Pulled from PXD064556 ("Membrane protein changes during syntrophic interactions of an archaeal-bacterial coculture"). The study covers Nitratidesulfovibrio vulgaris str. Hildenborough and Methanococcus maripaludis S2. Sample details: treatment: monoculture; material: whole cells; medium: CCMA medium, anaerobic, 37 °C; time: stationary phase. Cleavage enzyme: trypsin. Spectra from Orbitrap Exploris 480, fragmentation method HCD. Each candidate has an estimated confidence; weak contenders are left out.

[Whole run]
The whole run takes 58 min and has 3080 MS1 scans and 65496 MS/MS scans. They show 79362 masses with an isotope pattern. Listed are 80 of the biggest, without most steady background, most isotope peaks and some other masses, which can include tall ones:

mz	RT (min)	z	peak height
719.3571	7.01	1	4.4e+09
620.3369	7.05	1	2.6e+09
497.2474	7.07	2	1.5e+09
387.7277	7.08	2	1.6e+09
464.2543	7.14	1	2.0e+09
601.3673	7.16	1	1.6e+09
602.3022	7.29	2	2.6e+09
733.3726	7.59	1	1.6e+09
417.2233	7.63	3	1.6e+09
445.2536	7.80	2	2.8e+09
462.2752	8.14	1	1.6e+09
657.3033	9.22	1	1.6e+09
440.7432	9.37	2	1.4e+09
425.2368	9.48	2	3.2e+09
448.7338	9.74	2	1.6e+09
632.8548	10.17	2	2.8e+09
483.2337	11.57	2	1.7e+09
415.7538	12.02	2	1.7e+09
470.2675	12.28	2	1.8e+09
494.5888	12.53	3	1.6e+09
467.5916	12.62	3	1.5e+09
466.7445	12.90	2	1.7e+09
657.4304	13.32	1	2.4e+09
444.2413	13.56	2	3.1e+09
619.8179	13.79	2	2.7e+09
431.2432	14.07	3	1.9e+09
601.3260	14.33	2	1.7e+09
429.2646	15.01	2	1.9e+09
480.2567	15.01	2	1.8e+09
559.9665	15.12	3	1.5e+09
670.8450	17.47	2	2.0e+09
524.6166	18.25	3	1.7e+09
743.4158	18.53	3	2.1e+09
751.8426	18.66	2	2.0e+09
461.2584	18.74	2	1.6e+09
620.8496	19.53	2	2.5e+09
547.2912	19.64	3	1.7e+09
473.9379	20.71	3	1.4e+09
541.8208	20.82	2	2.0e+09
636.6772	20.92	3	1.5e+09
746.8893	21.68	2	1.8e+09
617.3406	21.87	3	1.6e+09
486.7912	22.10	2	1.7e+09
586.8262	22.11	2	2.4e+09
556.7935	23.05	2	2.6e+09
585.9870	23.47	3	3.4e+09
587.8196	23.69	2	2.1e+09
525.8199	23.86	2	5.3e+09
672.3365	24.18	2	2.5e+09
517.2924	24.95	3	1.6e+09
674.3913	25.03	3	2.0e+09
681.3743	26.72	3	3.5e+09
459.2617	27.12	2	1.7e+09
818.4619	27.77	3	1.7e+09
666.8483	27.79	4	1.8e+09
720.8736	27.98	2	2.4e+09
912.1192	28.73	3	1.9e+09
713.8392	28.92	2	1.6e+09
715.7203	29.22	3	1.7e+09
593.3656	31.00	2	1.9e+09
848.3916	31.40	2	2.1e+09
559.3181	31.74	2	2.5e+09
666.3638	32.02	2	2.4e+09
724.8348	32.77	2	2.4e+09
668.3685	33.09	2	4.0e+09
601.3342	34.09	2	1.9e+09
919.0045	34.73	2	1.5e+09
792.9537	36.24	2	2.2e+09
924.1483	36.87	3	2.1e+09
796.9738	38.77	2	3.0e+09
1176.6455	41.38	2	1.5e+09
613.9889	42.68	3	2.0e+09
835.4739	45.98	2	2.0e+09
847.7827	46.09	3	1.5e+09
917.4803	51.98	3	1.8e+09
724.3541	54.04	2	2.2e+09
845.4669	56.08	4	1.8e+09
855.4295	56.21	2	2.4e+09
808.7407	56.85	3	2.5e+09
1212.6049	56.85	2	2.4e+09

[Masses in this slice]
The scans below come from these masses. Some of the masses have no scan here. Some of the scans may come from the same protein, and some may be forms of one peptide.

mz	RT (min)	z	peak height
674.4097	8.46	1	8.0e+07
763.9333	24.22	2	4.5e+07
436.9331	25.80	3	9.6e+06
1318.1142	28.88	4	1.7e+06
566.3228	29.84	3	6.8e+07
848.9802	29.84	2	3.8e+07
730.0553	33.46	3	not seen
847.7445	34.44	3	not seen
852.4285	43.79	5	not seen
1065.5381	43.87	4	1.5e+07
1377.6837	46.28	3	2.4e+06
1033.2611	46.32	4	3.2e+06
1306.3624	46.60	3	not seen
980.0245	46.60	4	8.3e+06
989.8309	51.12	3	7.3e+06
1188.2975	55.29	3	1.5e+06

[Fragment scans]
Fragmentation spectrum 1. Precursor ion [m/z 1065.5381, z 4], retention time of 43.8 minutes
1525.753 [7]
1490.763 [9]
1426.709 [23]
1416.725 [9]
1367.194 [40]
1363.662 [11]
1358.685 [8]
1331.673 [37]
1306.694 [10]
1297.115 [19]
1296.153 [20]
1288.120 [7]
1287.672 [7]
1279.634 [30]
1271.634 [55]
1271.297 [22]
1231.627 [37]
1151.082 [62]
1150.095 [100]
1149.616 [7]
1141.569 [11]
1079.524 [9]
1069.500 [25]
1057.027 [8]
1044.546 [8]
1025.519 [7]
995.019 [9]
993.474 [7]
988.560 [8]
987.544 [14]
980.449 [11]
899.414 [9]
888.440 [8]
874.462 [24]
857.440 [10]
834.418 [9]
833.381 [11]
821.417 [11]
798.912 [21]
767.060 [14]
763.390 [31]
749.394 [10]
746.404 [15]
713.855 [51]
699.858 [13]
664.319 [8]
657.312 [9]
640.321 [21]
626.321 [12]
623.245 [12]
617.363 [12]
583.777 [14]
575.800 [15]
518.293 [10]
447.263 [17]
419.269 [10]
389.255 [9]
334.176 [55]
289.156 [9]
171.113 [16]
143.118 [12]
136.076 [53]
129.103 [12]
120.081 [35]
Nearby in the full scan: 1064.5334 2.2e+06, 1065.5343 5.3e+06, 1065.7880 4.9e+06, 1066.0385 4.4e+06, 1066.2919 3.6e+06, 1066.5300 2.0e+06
Matched peaks: {"imm(F)": 120.08, "y1-18": 129.10, "imm(Y)": 136.08, "a2": 143.12, "b2": 171.11, "b3": 334.18, "y3": 389.26, "a4": 419.27, "b4": 447.26, "y4": 518.29, "y9^2": 575.80, "b11^2": 583.78, "y5": 617.36, "PSDHDA internal": 623.25, "b12^2": 640.32, "b13^2": 713.86, "y6": 746.40, "b14^2": 763.39, "y19^3": 767.06, "b15^2": 798.91, "y20^3": 821.42, "b16^2": 834.42, "y7-17": 857.44, "y7": 874.46, "b9-18": 980.45, "y8": 987.54, "y16^2": 995.02, "y17^2": 1044.55, "b10": 1069.50, "y19-17^2": 1141.57, "y19^2": 1150.10, "y20^2": 1231.63, "y33^3": 1271.30, "y33^3 13C": 1271.63, "b12": 1279.63, "y21^2": 1296.15, "y11": 1306.69, "y22^2": 1331.67, "y23-17^2": 1358.69, "y23^2": 1367.19, "y24^2": 1416.73, "b13": 1426.71, "b14": 1525.75}
Shortlist:
1. VAYLPSDHDAPLFVAAEYPNVFKDEYGVYLQEVENKK with an M+1 precursor (confidence 90%)
Protein: Conserved hypothetical Archael protein (MMP1260, Q6LXT7)

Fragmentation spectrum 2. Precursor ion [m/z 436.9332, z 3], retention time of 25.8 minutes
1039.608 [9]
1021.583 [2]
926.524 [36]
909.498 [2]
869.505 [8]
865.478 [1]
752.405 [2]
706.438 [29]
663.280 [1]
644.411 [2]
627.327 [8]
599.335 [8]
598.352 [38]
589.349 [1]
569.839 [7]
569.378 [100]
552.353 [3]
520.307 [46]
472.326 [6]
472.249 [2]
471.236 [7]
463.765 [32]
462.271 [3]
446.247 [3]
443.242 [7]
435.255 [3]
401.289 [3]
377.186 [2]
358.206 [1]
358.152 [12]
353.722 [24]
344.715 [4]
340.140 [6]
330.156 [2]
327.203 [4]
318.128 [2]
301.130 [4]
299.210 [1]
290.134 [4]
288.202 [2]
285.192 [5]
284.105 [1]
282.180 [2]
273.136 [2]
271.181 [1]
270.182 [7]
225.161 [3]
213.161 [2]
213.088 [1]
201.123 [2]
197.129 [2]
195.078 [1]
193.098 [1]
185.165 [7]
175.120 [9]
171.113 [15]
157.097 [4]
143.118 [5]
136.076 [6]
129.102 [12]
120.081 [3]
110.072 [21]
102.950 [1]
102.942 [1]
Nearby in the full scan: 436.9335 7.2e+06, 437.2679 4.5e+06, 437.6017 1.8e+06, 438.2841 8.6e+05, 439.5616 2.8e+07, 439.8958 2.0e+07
Matched peaks: {"imm(H)": 110.07, "GV-28 internal": 129.10, "imm(Y)": 136.08, "a2": 143.12, "GV internal": 157.10, "b2": 171.11, "y1": 175.12, "VI-28 internal": 185.17, "VI internal": 213.16, "b3": 270.18, "YH-28 internal": 273.14, "PAI internal": 282.18, "y5^2": 285.19, "y2": 288.20, "YH internal": 301.13, "GVIG internal": 327.20, "y6^2": 353.72, "GYH internal": 358.15, "y3": 401.29, "y7^2": 435.26, "y8^2": 463.77, "IGYH internal": 471.24, "y4": 472.33, "y9^2": 520.31, "y5-17": 552.35, "y5": 569.38, "y10^2": 569.84, "y11^2": 598.35, "y6": 706.44, "y7": 869.51, "y8-17": 909.50, "y8": 926.52, "b10": 1021.58, "y9": 1039.61}
Shortlist:
1. IGVIGYHPAIIR (confidence 99%)
Protein: Putative heavy-metal chelation domain-containing protein (MMP0505, Q6LZW8)

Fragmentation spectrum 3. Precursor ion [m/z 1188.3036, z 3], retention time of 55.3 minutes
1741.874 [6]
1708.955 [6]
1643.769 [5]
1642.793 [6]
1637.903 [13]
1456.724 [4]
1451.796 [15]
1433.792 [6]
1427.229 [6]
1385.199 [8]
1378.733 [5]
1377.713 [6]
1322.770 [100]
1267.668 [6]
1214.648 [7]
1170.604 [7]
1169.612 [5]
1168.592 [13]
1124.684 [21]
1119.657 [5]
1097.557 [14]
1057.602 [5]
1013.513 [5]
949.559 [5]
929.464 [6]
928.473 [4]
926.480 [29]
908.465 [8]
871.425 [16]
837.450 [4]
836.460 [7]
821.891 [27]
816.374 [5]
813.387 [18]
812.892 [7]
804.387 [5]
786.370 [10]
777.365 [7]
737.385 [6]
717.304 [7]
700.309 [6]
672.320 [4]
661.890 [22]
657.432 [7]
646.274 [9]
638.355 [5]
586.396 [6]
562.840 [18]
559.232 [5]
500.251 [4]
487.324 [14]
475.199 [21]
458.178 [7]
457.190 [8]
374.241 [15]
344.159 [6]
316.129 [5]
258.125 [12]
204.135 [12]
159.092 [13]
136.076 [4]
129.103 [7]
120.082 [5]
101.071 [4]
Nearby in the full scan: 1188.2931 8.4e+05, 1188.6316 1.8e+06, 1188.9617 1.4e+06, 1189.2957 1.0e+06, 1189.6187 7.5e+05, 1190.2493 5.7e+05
Matched peaks: {"imm(Q)": 101.07, "y1-18": 129.10, "imm(W)": 159.09, "y2": 204.14, "AW internal": 258.13, "WE internal": 316.13, "b4": 344.16, "y4": 374.24, "b5-18": 457.19, "b5-17": 458.18, "b5": 475.20, "y5": 487.32, "IAWE internal": 500.25, "y11^2": 562.84, "y6": 586.40, "PEQLAV internal": 638.36, "y7": 657.43, "y13^2": 661.89, "a7": 672.32, "b7": 700.31, "b8": 813.39, "b9-18": 908.47, "b9": 926.48, "b10": 1013.51, "y11": 1124.68, "y13": 1322.77, "y14-18": 1433.79, "y14": 1451.80, "b14": 1456.72, "y15": 1637.90, "b16": 1642.79, "y16": 1708.96, "b17": 1741.87}
Shortlist:
1. GQGTMPQLLSSNELDAVIAWEPTPEQLAVLGIGK (confidence 90%)
Protein: Conserved hypothetical Archael protein (MMP1260, Q6LXT7)

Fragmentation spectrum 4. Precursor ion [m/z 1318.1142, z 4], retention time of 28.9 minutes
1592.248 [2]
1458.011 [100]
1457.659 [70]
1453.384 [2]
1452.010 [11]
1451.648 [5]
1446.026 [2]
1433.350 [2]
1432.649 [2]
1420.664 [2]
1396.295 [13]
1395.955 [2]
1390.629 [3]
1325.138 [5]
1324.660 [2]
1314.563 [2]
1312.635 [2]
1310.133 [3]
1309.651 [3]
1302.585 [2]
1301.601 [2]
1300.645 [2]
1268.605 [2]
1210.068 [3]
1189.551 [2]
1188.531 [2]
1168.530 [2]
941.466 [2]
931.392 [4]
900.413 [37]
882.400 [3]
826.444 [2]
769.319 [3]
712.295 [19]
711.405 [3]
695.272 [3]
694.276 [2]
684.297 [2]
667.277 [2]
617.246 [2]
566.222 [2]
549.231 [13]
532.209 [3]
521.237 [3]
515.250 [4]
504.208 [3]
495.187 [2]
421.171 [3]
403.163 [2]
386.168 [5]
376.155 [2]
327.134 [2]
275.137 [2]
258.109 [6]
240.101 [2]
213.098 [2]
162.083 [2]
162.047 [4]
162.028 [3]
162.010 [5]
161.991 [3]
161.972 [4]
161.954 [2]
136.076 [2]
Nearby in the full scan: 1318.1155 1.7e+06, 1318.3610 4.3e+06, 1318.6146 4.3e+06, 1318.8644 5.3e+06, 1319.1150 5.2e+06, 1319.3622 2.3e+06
Matched peaks: -
Shortlist: unassigned

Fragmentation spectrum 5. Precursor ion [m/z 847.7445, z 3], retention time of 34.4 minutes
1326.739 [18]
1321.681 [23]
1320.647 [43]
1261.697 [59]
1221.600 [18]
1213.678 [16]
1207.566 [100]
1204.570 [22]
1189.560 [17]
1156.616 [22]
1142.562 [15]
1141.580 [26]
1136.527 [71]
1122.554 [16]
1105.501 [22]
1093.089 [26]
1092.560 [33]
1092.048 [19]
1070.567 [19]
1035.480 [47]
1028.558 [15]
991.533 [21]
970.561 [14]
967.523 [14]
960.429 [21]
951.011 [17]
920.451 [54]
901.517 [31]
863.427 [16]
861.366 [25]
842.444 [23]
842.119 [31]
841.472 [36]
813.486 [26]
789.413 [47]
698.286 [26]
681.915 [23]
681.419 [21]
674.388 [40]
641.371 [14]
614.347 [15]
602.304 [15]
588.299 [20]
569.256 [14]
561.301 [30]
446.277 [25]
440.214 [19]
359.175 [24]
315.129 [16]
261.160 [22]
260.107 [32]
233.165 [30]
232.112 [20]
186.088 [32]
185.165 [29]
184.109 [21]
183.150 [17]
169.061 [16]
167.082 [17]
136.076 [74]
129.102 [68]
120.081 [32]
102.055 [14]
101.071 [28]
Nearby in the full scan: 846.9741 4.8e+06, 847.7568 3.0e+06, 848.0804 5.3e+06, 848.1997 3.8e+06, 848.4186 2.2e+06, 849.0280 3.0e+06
Matched peaks: {"a1": 101.07, "imm(F)": 120.08, "a2": 232.11, "b2": 260.11, "b3": 359.18, "y4": 446.28, "y5": 561.30, "b11-18^2": 602.30, "y6": 674.39, "y7": 789.41, "y8": 920.45, "y9": 1035.48, "y20^2": 1092.05, "b10-17": 1105.50, "y10": 1136.53, "y21^2": 1141.58, "y11-18": 1189.56, "b11-17": 1204.57, "y11": 1207.57, "b11": 1221.60, "y12": 1320.65}
Shortlist:
1. QMVTTFGKDNVIATDMDLDTIGR (confidence 90%)
Protein: Putative heavy-metal chelation domain-containing protein (MMP0505, Q6LZW8)

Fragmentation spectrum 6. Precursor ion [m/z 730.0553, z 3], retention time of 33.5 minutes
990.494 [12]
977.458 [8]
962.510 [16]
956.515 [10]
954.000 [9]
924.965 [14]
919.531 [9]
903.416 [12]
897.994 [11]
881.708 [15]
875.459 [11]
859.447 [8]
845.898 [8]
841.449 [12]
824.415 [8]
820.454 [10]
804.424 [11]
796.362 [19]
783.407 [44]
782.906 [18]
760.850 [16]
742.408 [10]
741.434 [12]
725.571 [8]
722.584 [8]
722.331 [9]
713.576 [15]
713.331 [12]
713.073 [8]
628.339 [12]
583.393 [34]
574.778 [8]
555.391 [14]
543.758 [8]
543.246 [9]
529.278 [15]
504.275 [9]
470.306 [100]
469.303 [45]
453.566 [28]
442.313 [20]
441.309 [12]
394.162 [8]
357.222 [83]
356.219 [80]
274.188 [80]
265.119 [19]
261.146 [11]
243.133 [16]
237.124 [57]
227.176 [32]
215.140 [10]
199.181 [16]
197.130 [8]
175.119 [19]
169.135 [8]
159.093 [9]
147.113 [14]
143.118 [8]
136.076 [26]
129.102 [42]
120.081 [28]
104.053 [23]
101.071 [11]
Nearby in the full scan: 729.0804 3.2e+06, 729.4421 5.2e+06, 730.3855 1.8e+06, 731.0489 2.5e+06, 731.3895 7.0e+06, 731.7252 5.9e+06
Matched peaks: {"imm(F)": 120.08, "y1-18": 129.10, "imm(Y)": 136.08, "y1": 147.11, "a2": 237.12, "b2": 265.12, "b3": 394.16, "y7": 820.45, "y14^2": 841.45, "y15^2": 897.99, "y8": 919.53, "y16-17^2": 954.00, "y16^2": 962.51}
Shortlist:
1. TYELYENDKLVANVEFIK (confidence 65%)
Protein: Conserved hypothetical Archael protein (MMP1260, Q6LXT7), if the peptide is right

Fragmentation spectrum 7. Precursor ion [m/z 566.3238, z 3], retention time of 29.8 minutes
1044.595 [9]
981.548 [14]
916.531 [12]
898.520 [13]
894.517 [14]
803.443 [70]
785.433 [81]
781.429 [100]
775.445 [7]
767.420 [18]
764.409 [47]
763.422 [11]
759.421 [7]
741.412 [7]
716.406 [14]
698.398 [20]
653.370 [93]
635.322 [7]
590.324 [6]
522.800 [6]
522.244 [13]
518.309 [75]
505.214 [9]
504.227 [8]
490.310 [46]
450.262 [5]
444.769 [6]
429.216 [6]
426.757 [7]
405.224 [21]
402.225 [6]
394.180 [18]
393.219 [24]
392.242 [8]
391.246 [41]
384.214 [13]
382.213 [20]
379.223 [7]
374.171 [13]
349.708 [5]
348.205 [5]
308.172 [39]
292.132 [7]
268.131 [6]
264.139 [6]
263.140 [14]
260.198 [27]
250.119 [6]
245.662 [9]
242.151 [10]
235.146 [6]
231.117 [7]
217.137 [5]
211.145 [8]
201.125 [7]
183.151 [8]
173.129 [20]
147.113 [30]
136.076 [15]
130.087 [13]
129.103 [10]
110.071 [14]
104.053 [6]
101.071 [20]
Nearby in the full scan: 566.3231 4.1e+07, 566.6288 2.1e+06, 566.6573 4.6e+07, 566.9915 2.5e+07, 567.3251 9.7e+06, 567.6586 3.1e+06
Matched peaks: {"imm(Q)": 101.07, "imm(M)": 104.05, "imm(H)": 110.07, "y1-18": 129.10, "y1-17": 130.09, "imm(Y)": 136.08, "y1": 147.11, "SI-28 internal": 173.13, "PL-28 internal": 183.15, "SI internal": 201.13, "PL internal": 211.15, "VM internal": 231.12, "YV-28 internal": 235.15, "IQ internal": 242.15, "y2": 260.20, "YV internal": 263.14, "QY internal": 292.13, "b3": 308.17, "HPL internal": 348.21, "b7-18^2": 349.71, "b8-18^2": 393.22, "YVM internal": 394.18, "b8^2": 402.23, "b4": 405.22, "y4": 490.31, "b5": 518.31, "b10^2": 522.80, "y10^2": 590.32, "y5": 653.37, "b7-18": 698.40, "b7": 716.41, "y6-17": 764.41, "b14-17^2": 767.42, "a8": 775.45, "y6": 781.43, "b8-18": 785.43, "b8": 803.44, "y7": 894.52, "b9-18": 898.52, "b9": 916.53, "y8": 981.55, "b10": 1044.60}
Shortlist:
1. IGHPLPTSIQYVMIK (confidence 99%)
Protein: Conserved hypothetical Archael protein (MMP1260, Q6LXT7)

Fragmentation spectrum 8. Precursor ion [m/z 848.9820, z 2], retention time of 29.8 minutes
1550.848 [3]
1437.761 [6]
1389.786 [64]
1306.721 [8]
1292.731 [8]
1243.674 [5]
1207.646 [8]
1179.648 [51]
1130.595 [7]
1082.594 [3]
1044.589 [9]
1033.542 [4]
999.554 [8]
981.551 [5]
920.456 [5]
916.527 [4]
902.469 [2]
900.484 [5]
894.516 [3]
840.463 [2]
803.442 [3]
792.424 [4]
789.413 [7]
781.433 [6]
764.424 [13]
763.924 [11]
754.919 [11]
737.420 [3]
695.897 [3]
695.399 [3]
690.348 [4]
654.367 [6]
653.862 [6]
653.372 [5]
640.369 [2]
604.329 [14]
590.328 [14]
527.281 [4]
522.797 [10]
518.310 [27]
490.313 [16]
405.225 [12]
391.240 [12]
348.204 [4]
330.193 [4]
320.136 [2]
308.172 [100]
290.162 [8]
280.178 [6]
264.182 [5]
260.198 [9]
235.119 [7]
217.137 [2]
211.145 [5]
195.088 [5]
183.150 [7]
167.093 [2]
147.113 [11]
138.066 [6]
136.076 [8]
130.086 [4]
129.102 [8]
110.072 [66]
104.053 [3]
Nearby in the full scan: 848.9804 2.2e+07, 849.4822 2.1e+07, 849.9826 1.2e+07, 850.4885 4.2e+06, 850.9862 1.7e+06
The same neutral mass as scan 7, at another charge and at about the same time. Recurring here: scan 7's b10^2, y1, y2, y5, y6, y7, y8 and y10^2.
Matched peaks: {"imm(M)": 104.05, "imm(H)": 110.07, "y1-18": 129.10, "y1-17": 130.09, "imm(Y)": 136.08, "y1": 147.11, "GH-28 internal": 167.09, "PL-28 internal": 183.15, "GH internal": 195.09, "PL internal": 211.15, "HP internal": 235.12, "y2": 260.20, "a3": 280.18, "b3-18": 290.16, "b3": 308.17, "HPL internal": 348.20, "y3": 391.24, "b4": 405.23, "a5": 490.31, "b5": 518.31, "b10^2": 522.80, "PTSIQ internal": 527.28, "y10^2": 590.33, "b11^2": 604.33, "y5": 653.37, "b12^2": 653.86, "b12^2 13C": 654.37, "PTSIQY internal": 690.35, "y12^2": 695.40, "y12^2 13C": 695.90, "y13-18^2": 754.92, "y13^2": 763.92, "y13^2 13C": 764.42, "y6": 781.43, "b8": 803.44, "precursor-17^2": 840.46, "y7": 894.52, "b9": 916.53, "y8": 981.55, "b10": 1044.59, "y9": 1082.59, "y10": 1179.65, "b11": 1207.65, "y11": 1292.73, "b12": 1306.72, "y12": 1389.79, "b13": 1437.76, "b14": 1550.85}
Shortlist:
1. IGHPLPTSIQYVMIK (confidence 99%)
Protein: Conserved hypothetical Archael protein (MMP1260, Q6LXT7)

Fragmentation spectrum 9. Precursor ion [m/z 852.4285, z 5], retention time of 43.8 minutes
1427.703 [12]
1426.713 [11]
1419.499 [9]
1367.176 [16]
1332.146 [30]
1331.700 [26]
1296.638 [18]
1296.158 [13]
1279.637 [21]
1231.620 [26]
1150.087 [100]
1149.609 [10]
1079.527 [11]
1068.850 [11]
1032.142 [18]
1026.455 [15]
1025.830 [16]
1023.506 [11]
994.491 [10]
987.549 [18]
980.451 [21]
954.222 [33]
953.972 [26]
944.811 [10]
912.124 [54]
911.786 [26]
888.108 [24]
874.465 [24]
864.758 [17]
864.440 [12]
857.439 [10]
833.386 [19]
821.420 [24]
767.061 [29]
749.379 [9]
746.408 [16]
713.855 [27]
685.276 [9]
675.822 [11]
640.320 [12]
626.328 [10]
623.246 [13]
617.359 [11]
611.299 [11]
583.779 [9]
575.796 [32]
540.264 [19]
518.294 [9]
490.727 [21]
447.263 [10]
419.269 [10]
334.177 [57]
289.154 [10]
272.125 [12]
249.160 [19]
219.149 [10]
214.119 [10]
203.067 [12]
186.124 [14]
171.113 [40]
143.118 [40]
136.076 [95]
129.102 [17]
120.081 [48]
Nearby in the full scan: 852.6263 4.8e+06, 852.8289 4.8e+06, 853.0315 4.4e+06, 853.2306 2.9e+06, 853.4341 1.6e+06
Matched peaks: {"imm(F)": 120.08, "y1-18": 129.10, "imm(Y)": 136.08, "a2": 143.12, "b2": 171.11, "NV-28 internal": 186.12, "SD internal": 203.07, "NV internal": 214.12, "AAE internal": 272.13, "b3": 334.18, "a4": 419.27, "b4": 447.26, "b9-18^2": 490.73, "y4": 518.29, "b11^2": 583.78, "y5": 617.36, "PSDHDA internal": 623.25, "b12^2": 640.32, "b13^2": 713.86, "y6": 746.41, "y19^3": 767.06, "y20^3": 821.42, "y7-17": 857.44, "y7": 874.47, "y22^3": 888.11, "y23^3": 911.79, "y23^3 13C": 912.12, "y24^3": 944.81, "b9-18": 980.45, "y8": 987.55, "y19^2": 1150.09, "y20^2": 1231.62, "b12": 1279.64, "y23^2": 1367.18, "b13": 1426.71}
Shortlist:
1. VAYLPSDHDAPLFVAAEYPNVFKDEYGVYLQEVENKK (confidence 90%)
Protein: Conserved hypothetical Archael protein (MMP1260, Q6LXT7)

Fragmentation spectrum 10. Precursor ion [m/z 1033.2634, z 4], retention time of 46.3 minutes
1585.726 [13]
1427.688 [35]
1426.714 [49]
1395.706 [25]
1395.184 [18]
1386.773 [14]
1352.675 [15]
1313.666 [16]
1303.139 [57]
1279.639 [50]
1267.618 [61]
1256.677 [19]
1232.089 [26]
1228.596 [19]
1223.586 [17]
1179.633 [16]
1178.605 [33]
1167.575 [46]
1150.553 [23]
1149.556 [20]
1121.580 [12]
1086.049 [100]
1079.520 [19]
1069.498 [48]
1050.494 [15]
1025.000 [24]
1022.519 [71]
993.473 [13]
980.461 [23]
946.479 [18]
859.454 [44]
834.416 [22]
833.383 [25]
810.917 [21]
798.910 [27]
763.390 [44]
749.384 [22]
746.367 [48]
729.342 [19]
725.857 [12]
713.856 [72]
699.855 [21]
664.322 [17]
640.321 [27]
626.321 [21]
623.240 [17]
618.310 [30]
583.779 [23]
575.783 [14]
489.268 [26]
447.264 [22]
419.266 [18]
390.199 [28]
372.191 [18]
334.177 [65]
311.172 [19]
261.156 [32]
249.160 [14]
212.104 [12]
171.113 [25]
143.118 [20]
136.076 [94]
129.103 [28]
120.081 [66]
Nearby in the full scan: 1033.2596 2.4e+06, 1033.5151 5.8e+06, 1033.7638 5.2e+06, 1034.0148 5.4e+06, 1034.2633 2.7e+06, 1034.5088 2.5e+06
Against scan 9, this peptide measures about 128.08 Da lighter. Recurring here: scan 9's b2, b3, b4, b11^2, b12, b12^2, b13 and b13^2. Shifted by that mass, divided by the ion's charge: that scan's y5 to 489.27 (y4 here), y8 to 859.45 (y7 here), y19^2 to 1086.05 (y18^2 here), y20^2 to 1167.58 (y19^2 here), y23^2 to 1303.14 (y22^2 here).
Matched peaks: {"imm(F)": 120.08, "y1-18": 129.10, "imm(Y)": 136.08, "a2": 143.12, "b2": 171.11, "PN internal": 212.10, "y2": 261.16, "PNV internal": 311.17, "b3": 334.18, "y3-18": 372.19, "y3": 390.20, "a4": 419.27, "b4": 447.26, "y4": 489.27, "b11^2": 583.78, "y5": 618.31, "PSDHDA internal": 623.24, "b12^2": 640.32, "b13^2": 713.86, "y6-17": 729.34, "b7": 746.37, "b14^2": 763.39, "b15^2": 798.91, "b16^2": 834.42, "y7": 859.45, "y8": 1022.52, "b10": 1069.50, "y18^2": 1086.05, "y9": 1121.58, "y19^2": 1167.58, "y10": 1178.61, "y20-17^2": 1223.59, "y32^3": 1228.60, "y20^2": 1232.09, "y21^2": 1267.62, "b12": 1279.64, "y22^2": 1303.14, "y23^2": 1352.68, "b25^2": 1395.18, "b13": 1426.71, "y13": 1585.73}
Shortlist:
1. VAYLPSDHDAPLFVAAEYPNVFKDEYGVYLQEVENK (confidence 99%)
Protein: Conserved hypothetical Archael protein (MMP1260, Q6LXT7)

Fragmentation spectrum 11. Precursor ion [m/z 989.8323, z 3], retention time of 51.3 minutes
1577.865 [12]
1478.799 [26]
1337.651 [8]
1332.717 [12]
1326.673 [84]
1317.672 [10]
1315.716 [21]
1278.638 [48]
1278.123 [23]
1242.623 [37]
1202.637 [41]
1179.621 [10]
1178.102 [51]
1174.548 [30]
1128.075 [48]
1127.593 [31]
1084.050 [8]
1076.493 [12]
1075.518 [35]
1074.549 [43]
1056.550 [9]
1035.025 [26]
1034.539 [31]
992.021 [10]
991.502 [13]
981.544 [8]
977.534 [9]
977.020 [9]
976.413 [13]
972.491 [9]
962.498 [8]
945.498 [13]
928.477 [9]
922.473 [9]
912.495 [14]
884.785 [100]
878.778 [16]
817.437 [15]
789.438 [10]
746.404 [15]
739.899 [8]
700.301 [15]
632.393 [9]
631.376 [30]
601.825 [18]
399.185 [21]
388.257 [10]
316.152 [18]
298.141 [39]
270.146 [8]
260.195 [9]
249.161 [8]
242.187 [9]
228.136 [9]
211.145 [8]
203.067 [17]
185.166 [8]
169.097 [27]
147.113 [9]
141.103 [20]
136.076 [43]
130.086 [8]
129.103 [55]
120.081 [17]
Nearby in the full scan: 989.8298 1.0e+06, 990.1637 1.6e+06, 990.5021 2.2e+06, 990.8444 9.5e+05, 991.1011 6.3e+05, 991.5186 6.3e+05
Matched peaks: {"imm(F)": 120.08, "y1-18": 129.10, "y1-17": 130.09, "imm(Y)": 136.08, "PA-28 internal": 141.10, "y1": 147.11, "PA internal": 169.10, "b2": 203.07, "IP internal": 211.15, "VQ internal": 228.14, "y2-18": 242.19, "y2": 260.20, "b3-18": 298.14, "b3": 316.15, "y3": 388.26, "y11^2": 601.83, "y6": 631.38, "PAETWD internal": 700.30, "y13^2": 739.90, "y7": 746.40, "y14^2": 789.44, "y8": 817.44, "y23^3": 884.79, "y16^2": 912.50, "y24^3": 922.47, "y9-17": 928.48, "y9": 945.50, "y17^2": 977.02, "y18^2": 1034.54, "y10-18": 1056.55, "y10": 1074.55, "y19^2": 1127.59, "y20^2": 1178.10, "y11": 1202.64, "y21^2": 1242.62, "y22^2": 1278.12, "y12": 1315.72, "y23-18^2": 1317.67, "y23^2": 1326.67, "y13": 1478.80, "y14": 1577.87}
Shortlist:
1. SDIPAETWDEFVVYIKEQADSGVQLK (confidence 99%)
Protein: Conserved hypothetical Archael protein (MMP1260, Q6LXT7)

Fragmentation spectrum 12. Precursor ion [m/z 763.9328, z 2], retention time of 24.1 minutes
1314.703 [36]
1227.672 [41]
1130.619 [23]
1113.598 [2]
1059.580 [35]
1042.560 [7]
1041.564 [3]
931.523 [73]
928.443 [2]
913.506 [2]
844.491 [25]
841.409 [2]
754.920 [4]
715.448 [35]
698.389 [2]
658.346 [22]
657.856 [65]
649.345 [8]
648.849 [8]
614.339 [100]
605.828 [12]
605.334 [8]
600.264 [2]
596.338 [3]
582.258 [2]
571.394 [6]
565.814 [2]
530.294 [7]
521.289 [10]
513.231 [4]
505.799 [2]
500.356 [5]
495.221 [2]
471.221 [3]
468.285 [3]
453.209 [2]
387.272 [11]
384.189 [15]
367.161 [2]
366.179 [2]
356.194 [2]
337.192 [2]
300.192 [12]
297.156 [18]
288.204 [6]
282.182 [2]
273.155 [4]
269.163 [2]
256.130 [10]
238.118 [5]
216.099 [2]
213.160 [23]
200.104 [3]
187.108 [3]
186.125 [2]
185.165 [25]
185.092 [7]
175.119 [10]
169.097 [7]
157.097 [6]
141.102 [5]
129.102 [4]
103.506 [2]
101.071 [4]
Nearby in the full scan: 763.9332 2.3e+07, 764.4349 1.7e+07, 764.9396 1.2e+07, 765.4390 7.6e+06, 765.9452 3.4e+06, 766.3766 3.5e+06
Matched peaks: {"imm(Q)": 101.07, "PA-28 internal": 141.10, "SP-28 internal": 157.10, "PA internal": 169.10, "y1": 175.12, "SP internal": 185.09, "a2": 185.17, "VS internal": 187.11, "AQ internal": 200.10, "b2": 213.16, "QS internal": 216.10, "SPA-18 internal": 238.12, "SPA internal": 256.13, "b3-18": 282.18, "y2": 288.20, "PAQ internal": 297.16, "b3": 300.19, "SPAQ internal": 384.19, "y3": 387.27, "b5": 468.29, "y4": 500.36, "PAQSE internal": 513.23, "y10-18^2": 521.29, "y10^2": 530.29, "y11^2": 565.81, "y5": 571.39, "b6": 596.34, "y12-18^2": 605.33, "y12-17^2": 605.83, "y12^2": 614.34, "y13-18^2": 648.85, "y13-17^2": 649.35, "y13^2": 657.86, "y14-18^2": 698.39, "y7": 715.45, "precursor-18^2": 754.92, "y8": 844.49, "y9-18": 913.51, "y9": 931.52, "y10-18": 1041.56, "y10-17": 1042.56, "y10": 1059.58, "y11-17": 1113.60, "y11": 1130.62, "y12": 1227.67, "y13": 1314.70}
Shortlist:
1. IVSPAQSEGSAIVIR (confidence 99%)
Protein: Conserved hypothetical Archael protein (MMP1260, Q6LXT7)

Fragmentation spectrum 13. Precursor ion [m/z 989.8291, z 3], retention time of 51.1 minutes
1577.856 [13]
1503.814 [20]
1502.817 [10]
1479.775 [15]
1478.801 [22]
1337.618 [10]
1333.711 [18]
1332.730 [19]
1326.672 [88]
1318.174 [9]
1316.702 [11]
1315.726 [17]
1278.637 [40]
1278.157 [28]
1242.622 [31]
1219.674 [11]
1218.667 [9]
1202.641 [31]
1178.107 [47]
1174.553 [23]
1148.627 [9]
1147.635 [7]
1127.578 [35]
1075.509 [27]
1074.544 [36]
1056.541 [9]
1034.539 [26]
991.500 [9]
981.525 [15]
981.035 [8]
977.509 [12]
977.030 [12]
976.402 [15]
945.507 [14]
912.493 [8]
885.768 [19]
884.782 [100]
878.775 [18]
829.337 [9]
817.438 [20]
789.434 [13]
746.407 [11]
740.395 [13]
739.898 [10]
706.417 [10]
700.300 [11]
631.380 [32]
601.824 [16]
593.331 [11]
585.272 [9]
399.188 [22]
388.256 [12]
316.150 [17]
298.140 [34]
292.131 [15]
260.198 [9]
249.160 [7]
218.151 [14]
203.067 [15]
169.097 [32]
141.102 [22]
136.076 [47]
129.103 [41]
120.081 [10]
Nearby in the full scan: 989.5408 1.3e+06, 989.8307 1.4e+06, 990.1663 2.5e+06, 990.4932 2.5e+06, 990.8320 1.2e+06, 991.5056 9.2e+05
Same precursor as scan 11 and at about the same time. Shared peaks include scan 11's y16^2, y17^2, y18^2, y19^2, y20^2, y21^2, y23^2 and y23^3.
Matched peaks: {"imm(F)": 120.08, "y1-18": 129.10, "imm(Y)": 136.08, "PA-28 internal": 141.10, "PA internal": 169.10, "b2": 203.07, "y2": 260.20, "b3-18": 298.14, "b3": 316.15, "y3": 388.26, "PAET internal": 399.19, "PAETW internal": 585.27, "y11^2": 601.82, "y6": 631.38, "PAETWD internal": 700.30, "y13^2": 739.90, "y13^2 13C": 740.40, "y7": 746.41, "y14^2": 789.43, "y8": 817.44, "y23^3": 884.78, "y16^2": 912.49, "y9": 945.51, "y17^2": 977.03, "y18^2": 1034.54, "y10-18": 1056.54, "y10": 1074.54, "y19^2": 1127.58, "y20^2": 1178.11, "y11": 1202.64, "y21^2": 1242.62, "y22^2": 1278.16, "y12": 1315.73, "y23^2": 1326.67, "y13": 1478.80, "y14": 1577.86}
Shortlist:
1. SDIPAETWDEFVVYIKEQADSGVQLK (confidence 99%)
Protein: Conserved hypothetical Archael protein (MMP1260, Q6LXT7)

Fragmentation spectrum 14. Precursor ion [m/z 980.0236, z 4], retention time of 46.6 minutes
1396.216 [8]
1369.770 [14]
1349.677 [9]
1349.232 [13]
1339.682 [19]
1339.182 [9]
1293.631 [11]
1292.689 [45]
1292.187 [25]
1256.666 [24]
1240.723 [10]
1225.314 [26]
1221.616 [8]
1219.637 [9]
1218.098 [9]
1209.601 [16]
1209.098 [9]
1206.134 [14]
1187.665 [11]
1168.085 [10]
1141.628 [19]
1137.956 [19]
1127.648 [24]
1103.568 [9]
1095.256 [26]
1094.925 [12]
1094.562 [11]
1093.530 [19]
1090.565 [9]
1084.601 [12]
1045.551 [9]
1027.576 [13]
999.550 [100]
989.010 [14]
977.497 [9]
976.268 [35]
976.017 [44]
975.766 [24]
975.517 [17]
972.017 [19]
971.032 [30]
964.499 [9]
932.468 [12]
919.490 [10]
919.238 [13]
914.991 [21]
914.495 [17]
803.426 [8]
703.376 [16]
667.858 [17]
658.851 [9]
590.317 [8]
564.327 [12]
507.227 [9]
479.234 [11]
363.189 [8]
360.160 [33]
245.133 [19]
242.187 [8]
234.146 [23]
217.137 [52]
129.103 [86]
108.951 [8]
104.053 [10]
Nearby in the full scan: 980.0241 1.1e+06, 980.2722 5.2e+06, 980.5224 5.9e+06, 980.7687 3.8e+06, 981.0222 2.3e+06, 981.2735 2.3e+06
Matched peaks: {"imm(M)": 104.05, "y1-18": 129.10, "a2": 217.14, "y2": 234.15, "KI internal": 242.19, "b2": 245.13, "b3": 360.16, "y3": 363.19, "a4": 479.23, "b4": 507.23, "y10^2": 564.33, "y5": 590.32, "b11-18^2": 658.85, "b11^2": 667.86, "b12^2": 703.38, "y7": 803.43, "y16^2": 914.50, "y16^2 13C": 914.99, "b16^2": 932.47, "y17^2": 971.03, "precursor-18^4": 975.52, "precursor-17^4": 975.77, "precursor-17^4 13C": 976.02, "precursor-17^4 13C2": 976.27, "b17^2": 989.01, "y9": 999.55, "y18^2": 1027.58, "b18^2": 1045.55, "y19^2": 1084.60, "b9": 1093.53, "b19-17^2": 1094.56, "y29^3": 1094.93, "y29^3 13C": 1095.26, "y10": 1127.65, "y20^2": 1141.63, "y21^2": 1206.13, "b21-18^2": 1209.10, "b21-17^2": 1209.60, "b21^2": 1218.10, "b10": 1221.62, "y11": 1240.72, "y22^2": 1256.67, "y23^2": 1292.19, "y23^2 13C": 1292.69, "b23^2": 1339.18, "b23^2 13C": 1339.68, "y12": 1369.77}
Shortlist:
1. MIDFKSELEKIATENNLLDETIEIKPVNVNLESK (confidence 99%)
Protein: Putative heavy-metal chelation domain-containing protein (MMP0505, Q6LZW8)

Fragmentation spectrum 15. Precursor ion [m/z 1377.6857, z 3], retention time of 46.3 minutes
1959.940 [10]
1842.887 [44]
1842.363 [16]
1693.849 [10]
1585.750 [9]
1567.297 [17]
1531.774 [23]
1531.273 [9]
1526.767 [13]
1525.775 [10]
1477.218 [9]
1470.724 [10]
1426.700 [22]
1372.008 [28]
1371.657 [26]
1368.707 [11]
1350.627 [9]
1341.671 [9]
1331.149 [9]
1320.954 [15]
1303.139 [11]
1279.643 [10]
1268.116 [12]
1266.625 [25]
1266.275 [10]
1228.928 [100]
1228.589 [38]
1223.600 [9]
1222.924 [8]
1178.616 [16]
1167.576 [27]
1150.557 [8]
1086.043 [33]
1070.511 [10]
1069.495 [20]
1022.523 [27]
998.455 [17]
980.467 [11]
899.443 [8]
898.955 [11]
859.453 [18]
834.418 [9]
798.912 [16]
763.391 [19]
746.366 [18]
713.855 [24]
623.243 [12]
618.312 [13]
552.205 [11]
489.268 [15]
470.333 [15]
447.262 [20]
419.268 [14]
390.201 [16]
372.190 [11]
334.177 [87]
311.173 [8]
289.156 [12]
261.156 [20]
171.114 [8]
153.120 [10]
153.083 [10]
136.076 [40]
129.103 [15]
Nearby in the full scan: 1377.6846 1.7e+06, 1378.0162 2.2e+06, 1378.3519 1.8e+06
Matched peaks: {"y1-18": 129.10, "imm(Y)": 136.08, "b2": 171.11, "y2": 261.16, "b3": 334.18, "y3-18": 372.19, "y3": 390.20, "a4": 419.27, "b4": 447.26, "y4": 489.27, "PSDHD internal": 552.21, "y5": 618.31, "PSDHDA internal": 623.24, "b13^2": 713.86, "b7": 746.37, "b14^2": 763.39, "b15^2": 798.91, "b16^2": 834.42, "y7": 859.45, "b17^2": 898.96, "b18^2": 980.47, "b9": 998.46, "y8": 1022.52, "b10": 1069.50, "y10": 1178.62, "y20-18^2": 1223.60, "y33^3": 1266.63, "y21^2": 1268.12, "b12": 1279.64, "b24^2": 1331.15, "y11": 1341.67, "precursor-18^3": 1371.66, "precursor-17^3": 1372.01, "b13": 1426.70, "y12": 1470.72, "b26^2": 1477.22, "b14": 1525.78, "b14 13C": 1526.77, "y26^2": 1531.77, "y27^2": 1567.30, "y13": 1585.75, "y32^2": 1842.89, "b18": 1959.94}
Shortlist:
1. VAYLPSDHDAPLFVAAEYPDVFKDEYGVYLQEVENK (confidence 55%)
2. VAYLPSDHDAPLFVAAEYPNVFKDEYGVYLQEVENK with an M+1 precursor (confidence 35%)
Another sequence also explains some of the peaks.
Protein: Conserved hypothetical Archael protein (MMP1260, Q6LXT7) (or a close relative), if the peptide is right

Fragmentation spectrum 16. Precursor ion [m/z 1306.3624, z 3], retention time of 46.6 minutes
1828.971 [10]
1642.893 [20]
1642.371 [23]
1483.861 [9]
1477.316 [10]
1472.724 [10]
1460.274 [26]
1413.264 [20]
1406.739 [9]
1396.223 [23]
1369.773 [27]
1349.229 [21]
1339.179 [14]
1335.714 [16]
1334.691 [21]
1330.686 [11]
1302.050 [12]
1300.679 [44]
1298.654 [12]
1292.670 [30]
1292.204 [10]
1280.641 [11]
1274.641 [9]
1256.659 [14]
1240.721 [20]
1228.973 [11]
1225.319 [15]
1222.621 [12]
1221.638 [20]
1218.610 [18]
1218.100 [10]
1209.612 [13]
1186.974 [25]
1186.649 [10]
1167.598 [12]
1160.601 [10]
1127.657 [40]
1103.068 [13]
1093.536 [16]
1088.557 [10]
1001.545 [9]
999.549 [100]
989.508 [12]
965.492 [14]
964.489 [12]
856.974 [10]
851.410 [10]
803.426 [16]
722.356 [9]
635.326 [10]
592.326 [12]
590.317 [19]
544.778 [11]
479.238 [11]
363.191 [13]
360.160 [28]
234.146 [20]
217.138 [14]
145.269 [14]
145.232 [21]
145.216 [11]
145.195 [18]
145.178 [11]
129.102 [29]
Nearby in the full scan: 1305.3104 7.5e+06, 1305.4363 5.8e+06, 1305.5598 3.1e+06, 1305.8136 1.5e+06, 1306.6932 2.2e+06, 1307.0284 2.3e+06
The same neutral mass as scan 14, in a different charge state and at about the same time. Recurring here: that scan's y5, y7, y9, y10, y11, y12, y22^2 and y23^2.
Matched peaks: {"y1-18": 129.10, "a2": 217.14, "y2": 234.15, "b3": 360.16, "y3": 363.19, "y5": 590.32, "b5": 635.33, "b6": 722.36, "y7": 803.43, "b7": 851.41, "y15^2": 856.97, "b8": 964.49, "b8 13C": 965.49, "y9": 999.55, "b9": 1093.54, "b19^2": 1103.07, "y10": 1127.66, "b20^2": 1167.60, "y31^3": 1186.65, "y31^3 13C": 1186.97, "b21-17^2": 1209.61, "b21^2": 1218.10, "b21^2 13C": 1218.61, "b10": 1221.64, "y11": 1240.72, "y22^2": 1256.66, "b22^2": 1274.64, "y23^2": 1292.20, "precursor-17^3": 1300.68, "b11": 1334.69, "b23^2": 1339.18, "y12": 1369.77, "y26^2": 1477.32}
Shortlist:
1. MIDFKSELEKIATENNLLDETIEIKPVNVNLESK (confidence 99%)
Protein: Putative heavy-metal chelation domain-containing protein (MMP0505, Q6LZW8)

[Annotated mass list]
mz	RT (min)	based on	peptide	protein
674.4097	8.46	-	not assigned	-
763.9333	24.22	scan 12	IVSPAQSEGSAIVIR	Conserved hypothetical Archael protein (Q6LXT7)
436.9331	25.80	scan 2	IGVIGYHPAIIR	Putative heavy-metal chelation domain-containing protein (Q6LZW8)
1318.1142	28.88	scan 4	not assigned	-
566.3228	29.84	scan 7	IGHPLPTSIQYVMIK	Conserved hypothetical Archael protein (Q6LXT7)
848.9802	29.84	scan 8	IGHPLPTSIQYVMIK	Conserved hypothetical Archael protein (Q6LXT7)
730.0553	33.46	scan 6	TYELYENDKLVANVEFIK (uncertain)	Conserved hypothetical Archael protein (Q6LXT7), if the peptide is right
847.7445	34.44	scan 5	QMVTTFGKDNVIATDMDLDTIGR	Putative heavy-metal chelation domain-containing protein (Q6LZW8)
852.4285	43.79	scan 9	VAYLPSDHDAPLFVAAEYPNVFKDEYGVYLQEVENKK	Conserved hypothetical Archael protein (Q6LXT7)
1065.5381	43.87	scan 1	VAYLPSDHDAPLFVAAEYPNVFKDEYGVYLQEVENKK with an M+1 precursor	Conserved hypothetical Archael protein (Q6LXT7)
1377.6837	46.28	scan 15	VAYLPSDHDAPLFVAAEYPDVFKDEYGVYLQEVENK (uncertain)	Conserved hypothetical Archael protein (Q6LXT7) (or a close relative), if the peptide is right
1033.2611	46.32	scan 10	VAYLPSDHDAPLFVAAEYPNVFKDEYGVYLQEVENK	Conserved hypothetical Archael protein (Q6LXT7)
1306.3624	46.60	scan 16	MIDFKSELEKIATENNLLDETIEIKPVNVNLESK	Putative heavy-metal chelation domain-containing protein (Q6LZW8)
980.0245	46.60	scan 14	MIDFKSELEKIATENNLLDETIEIKPVNVNLESK	Putative heavy-metal chelation domain-containing protein (Q6LZW8)
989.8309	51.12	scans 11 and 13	SDIPAETWDEFVVYIKEQADSGVQLK	Conserved hypothetical Archael protein (Q6LXT7)
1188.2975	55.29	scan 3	GQGTMPQLLSSNELDAVIAWEPTPEQLAVLGIGK	Conserved hypothetical Archael protein (Q6LXT7)

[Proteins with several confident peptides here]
- Scans 1, 3, 7, 8, 9, 10, 11, 12 and 13: 6 peptides of Conserved hypothetical Archael protein (MMP1260, Q6LXT7). These scans cover residues 37-73, 130-185 and 213-246 of its 382 residues. Scans 6 and 15 may belong here too.
- Scans 2, 5, 14 and 16: 3 peptides of Putative heavy-metal chelation domain-containing protein (MMP0505, Q6LZW8). These scans cover residues 1-34 and 130-164 of its 237 residues.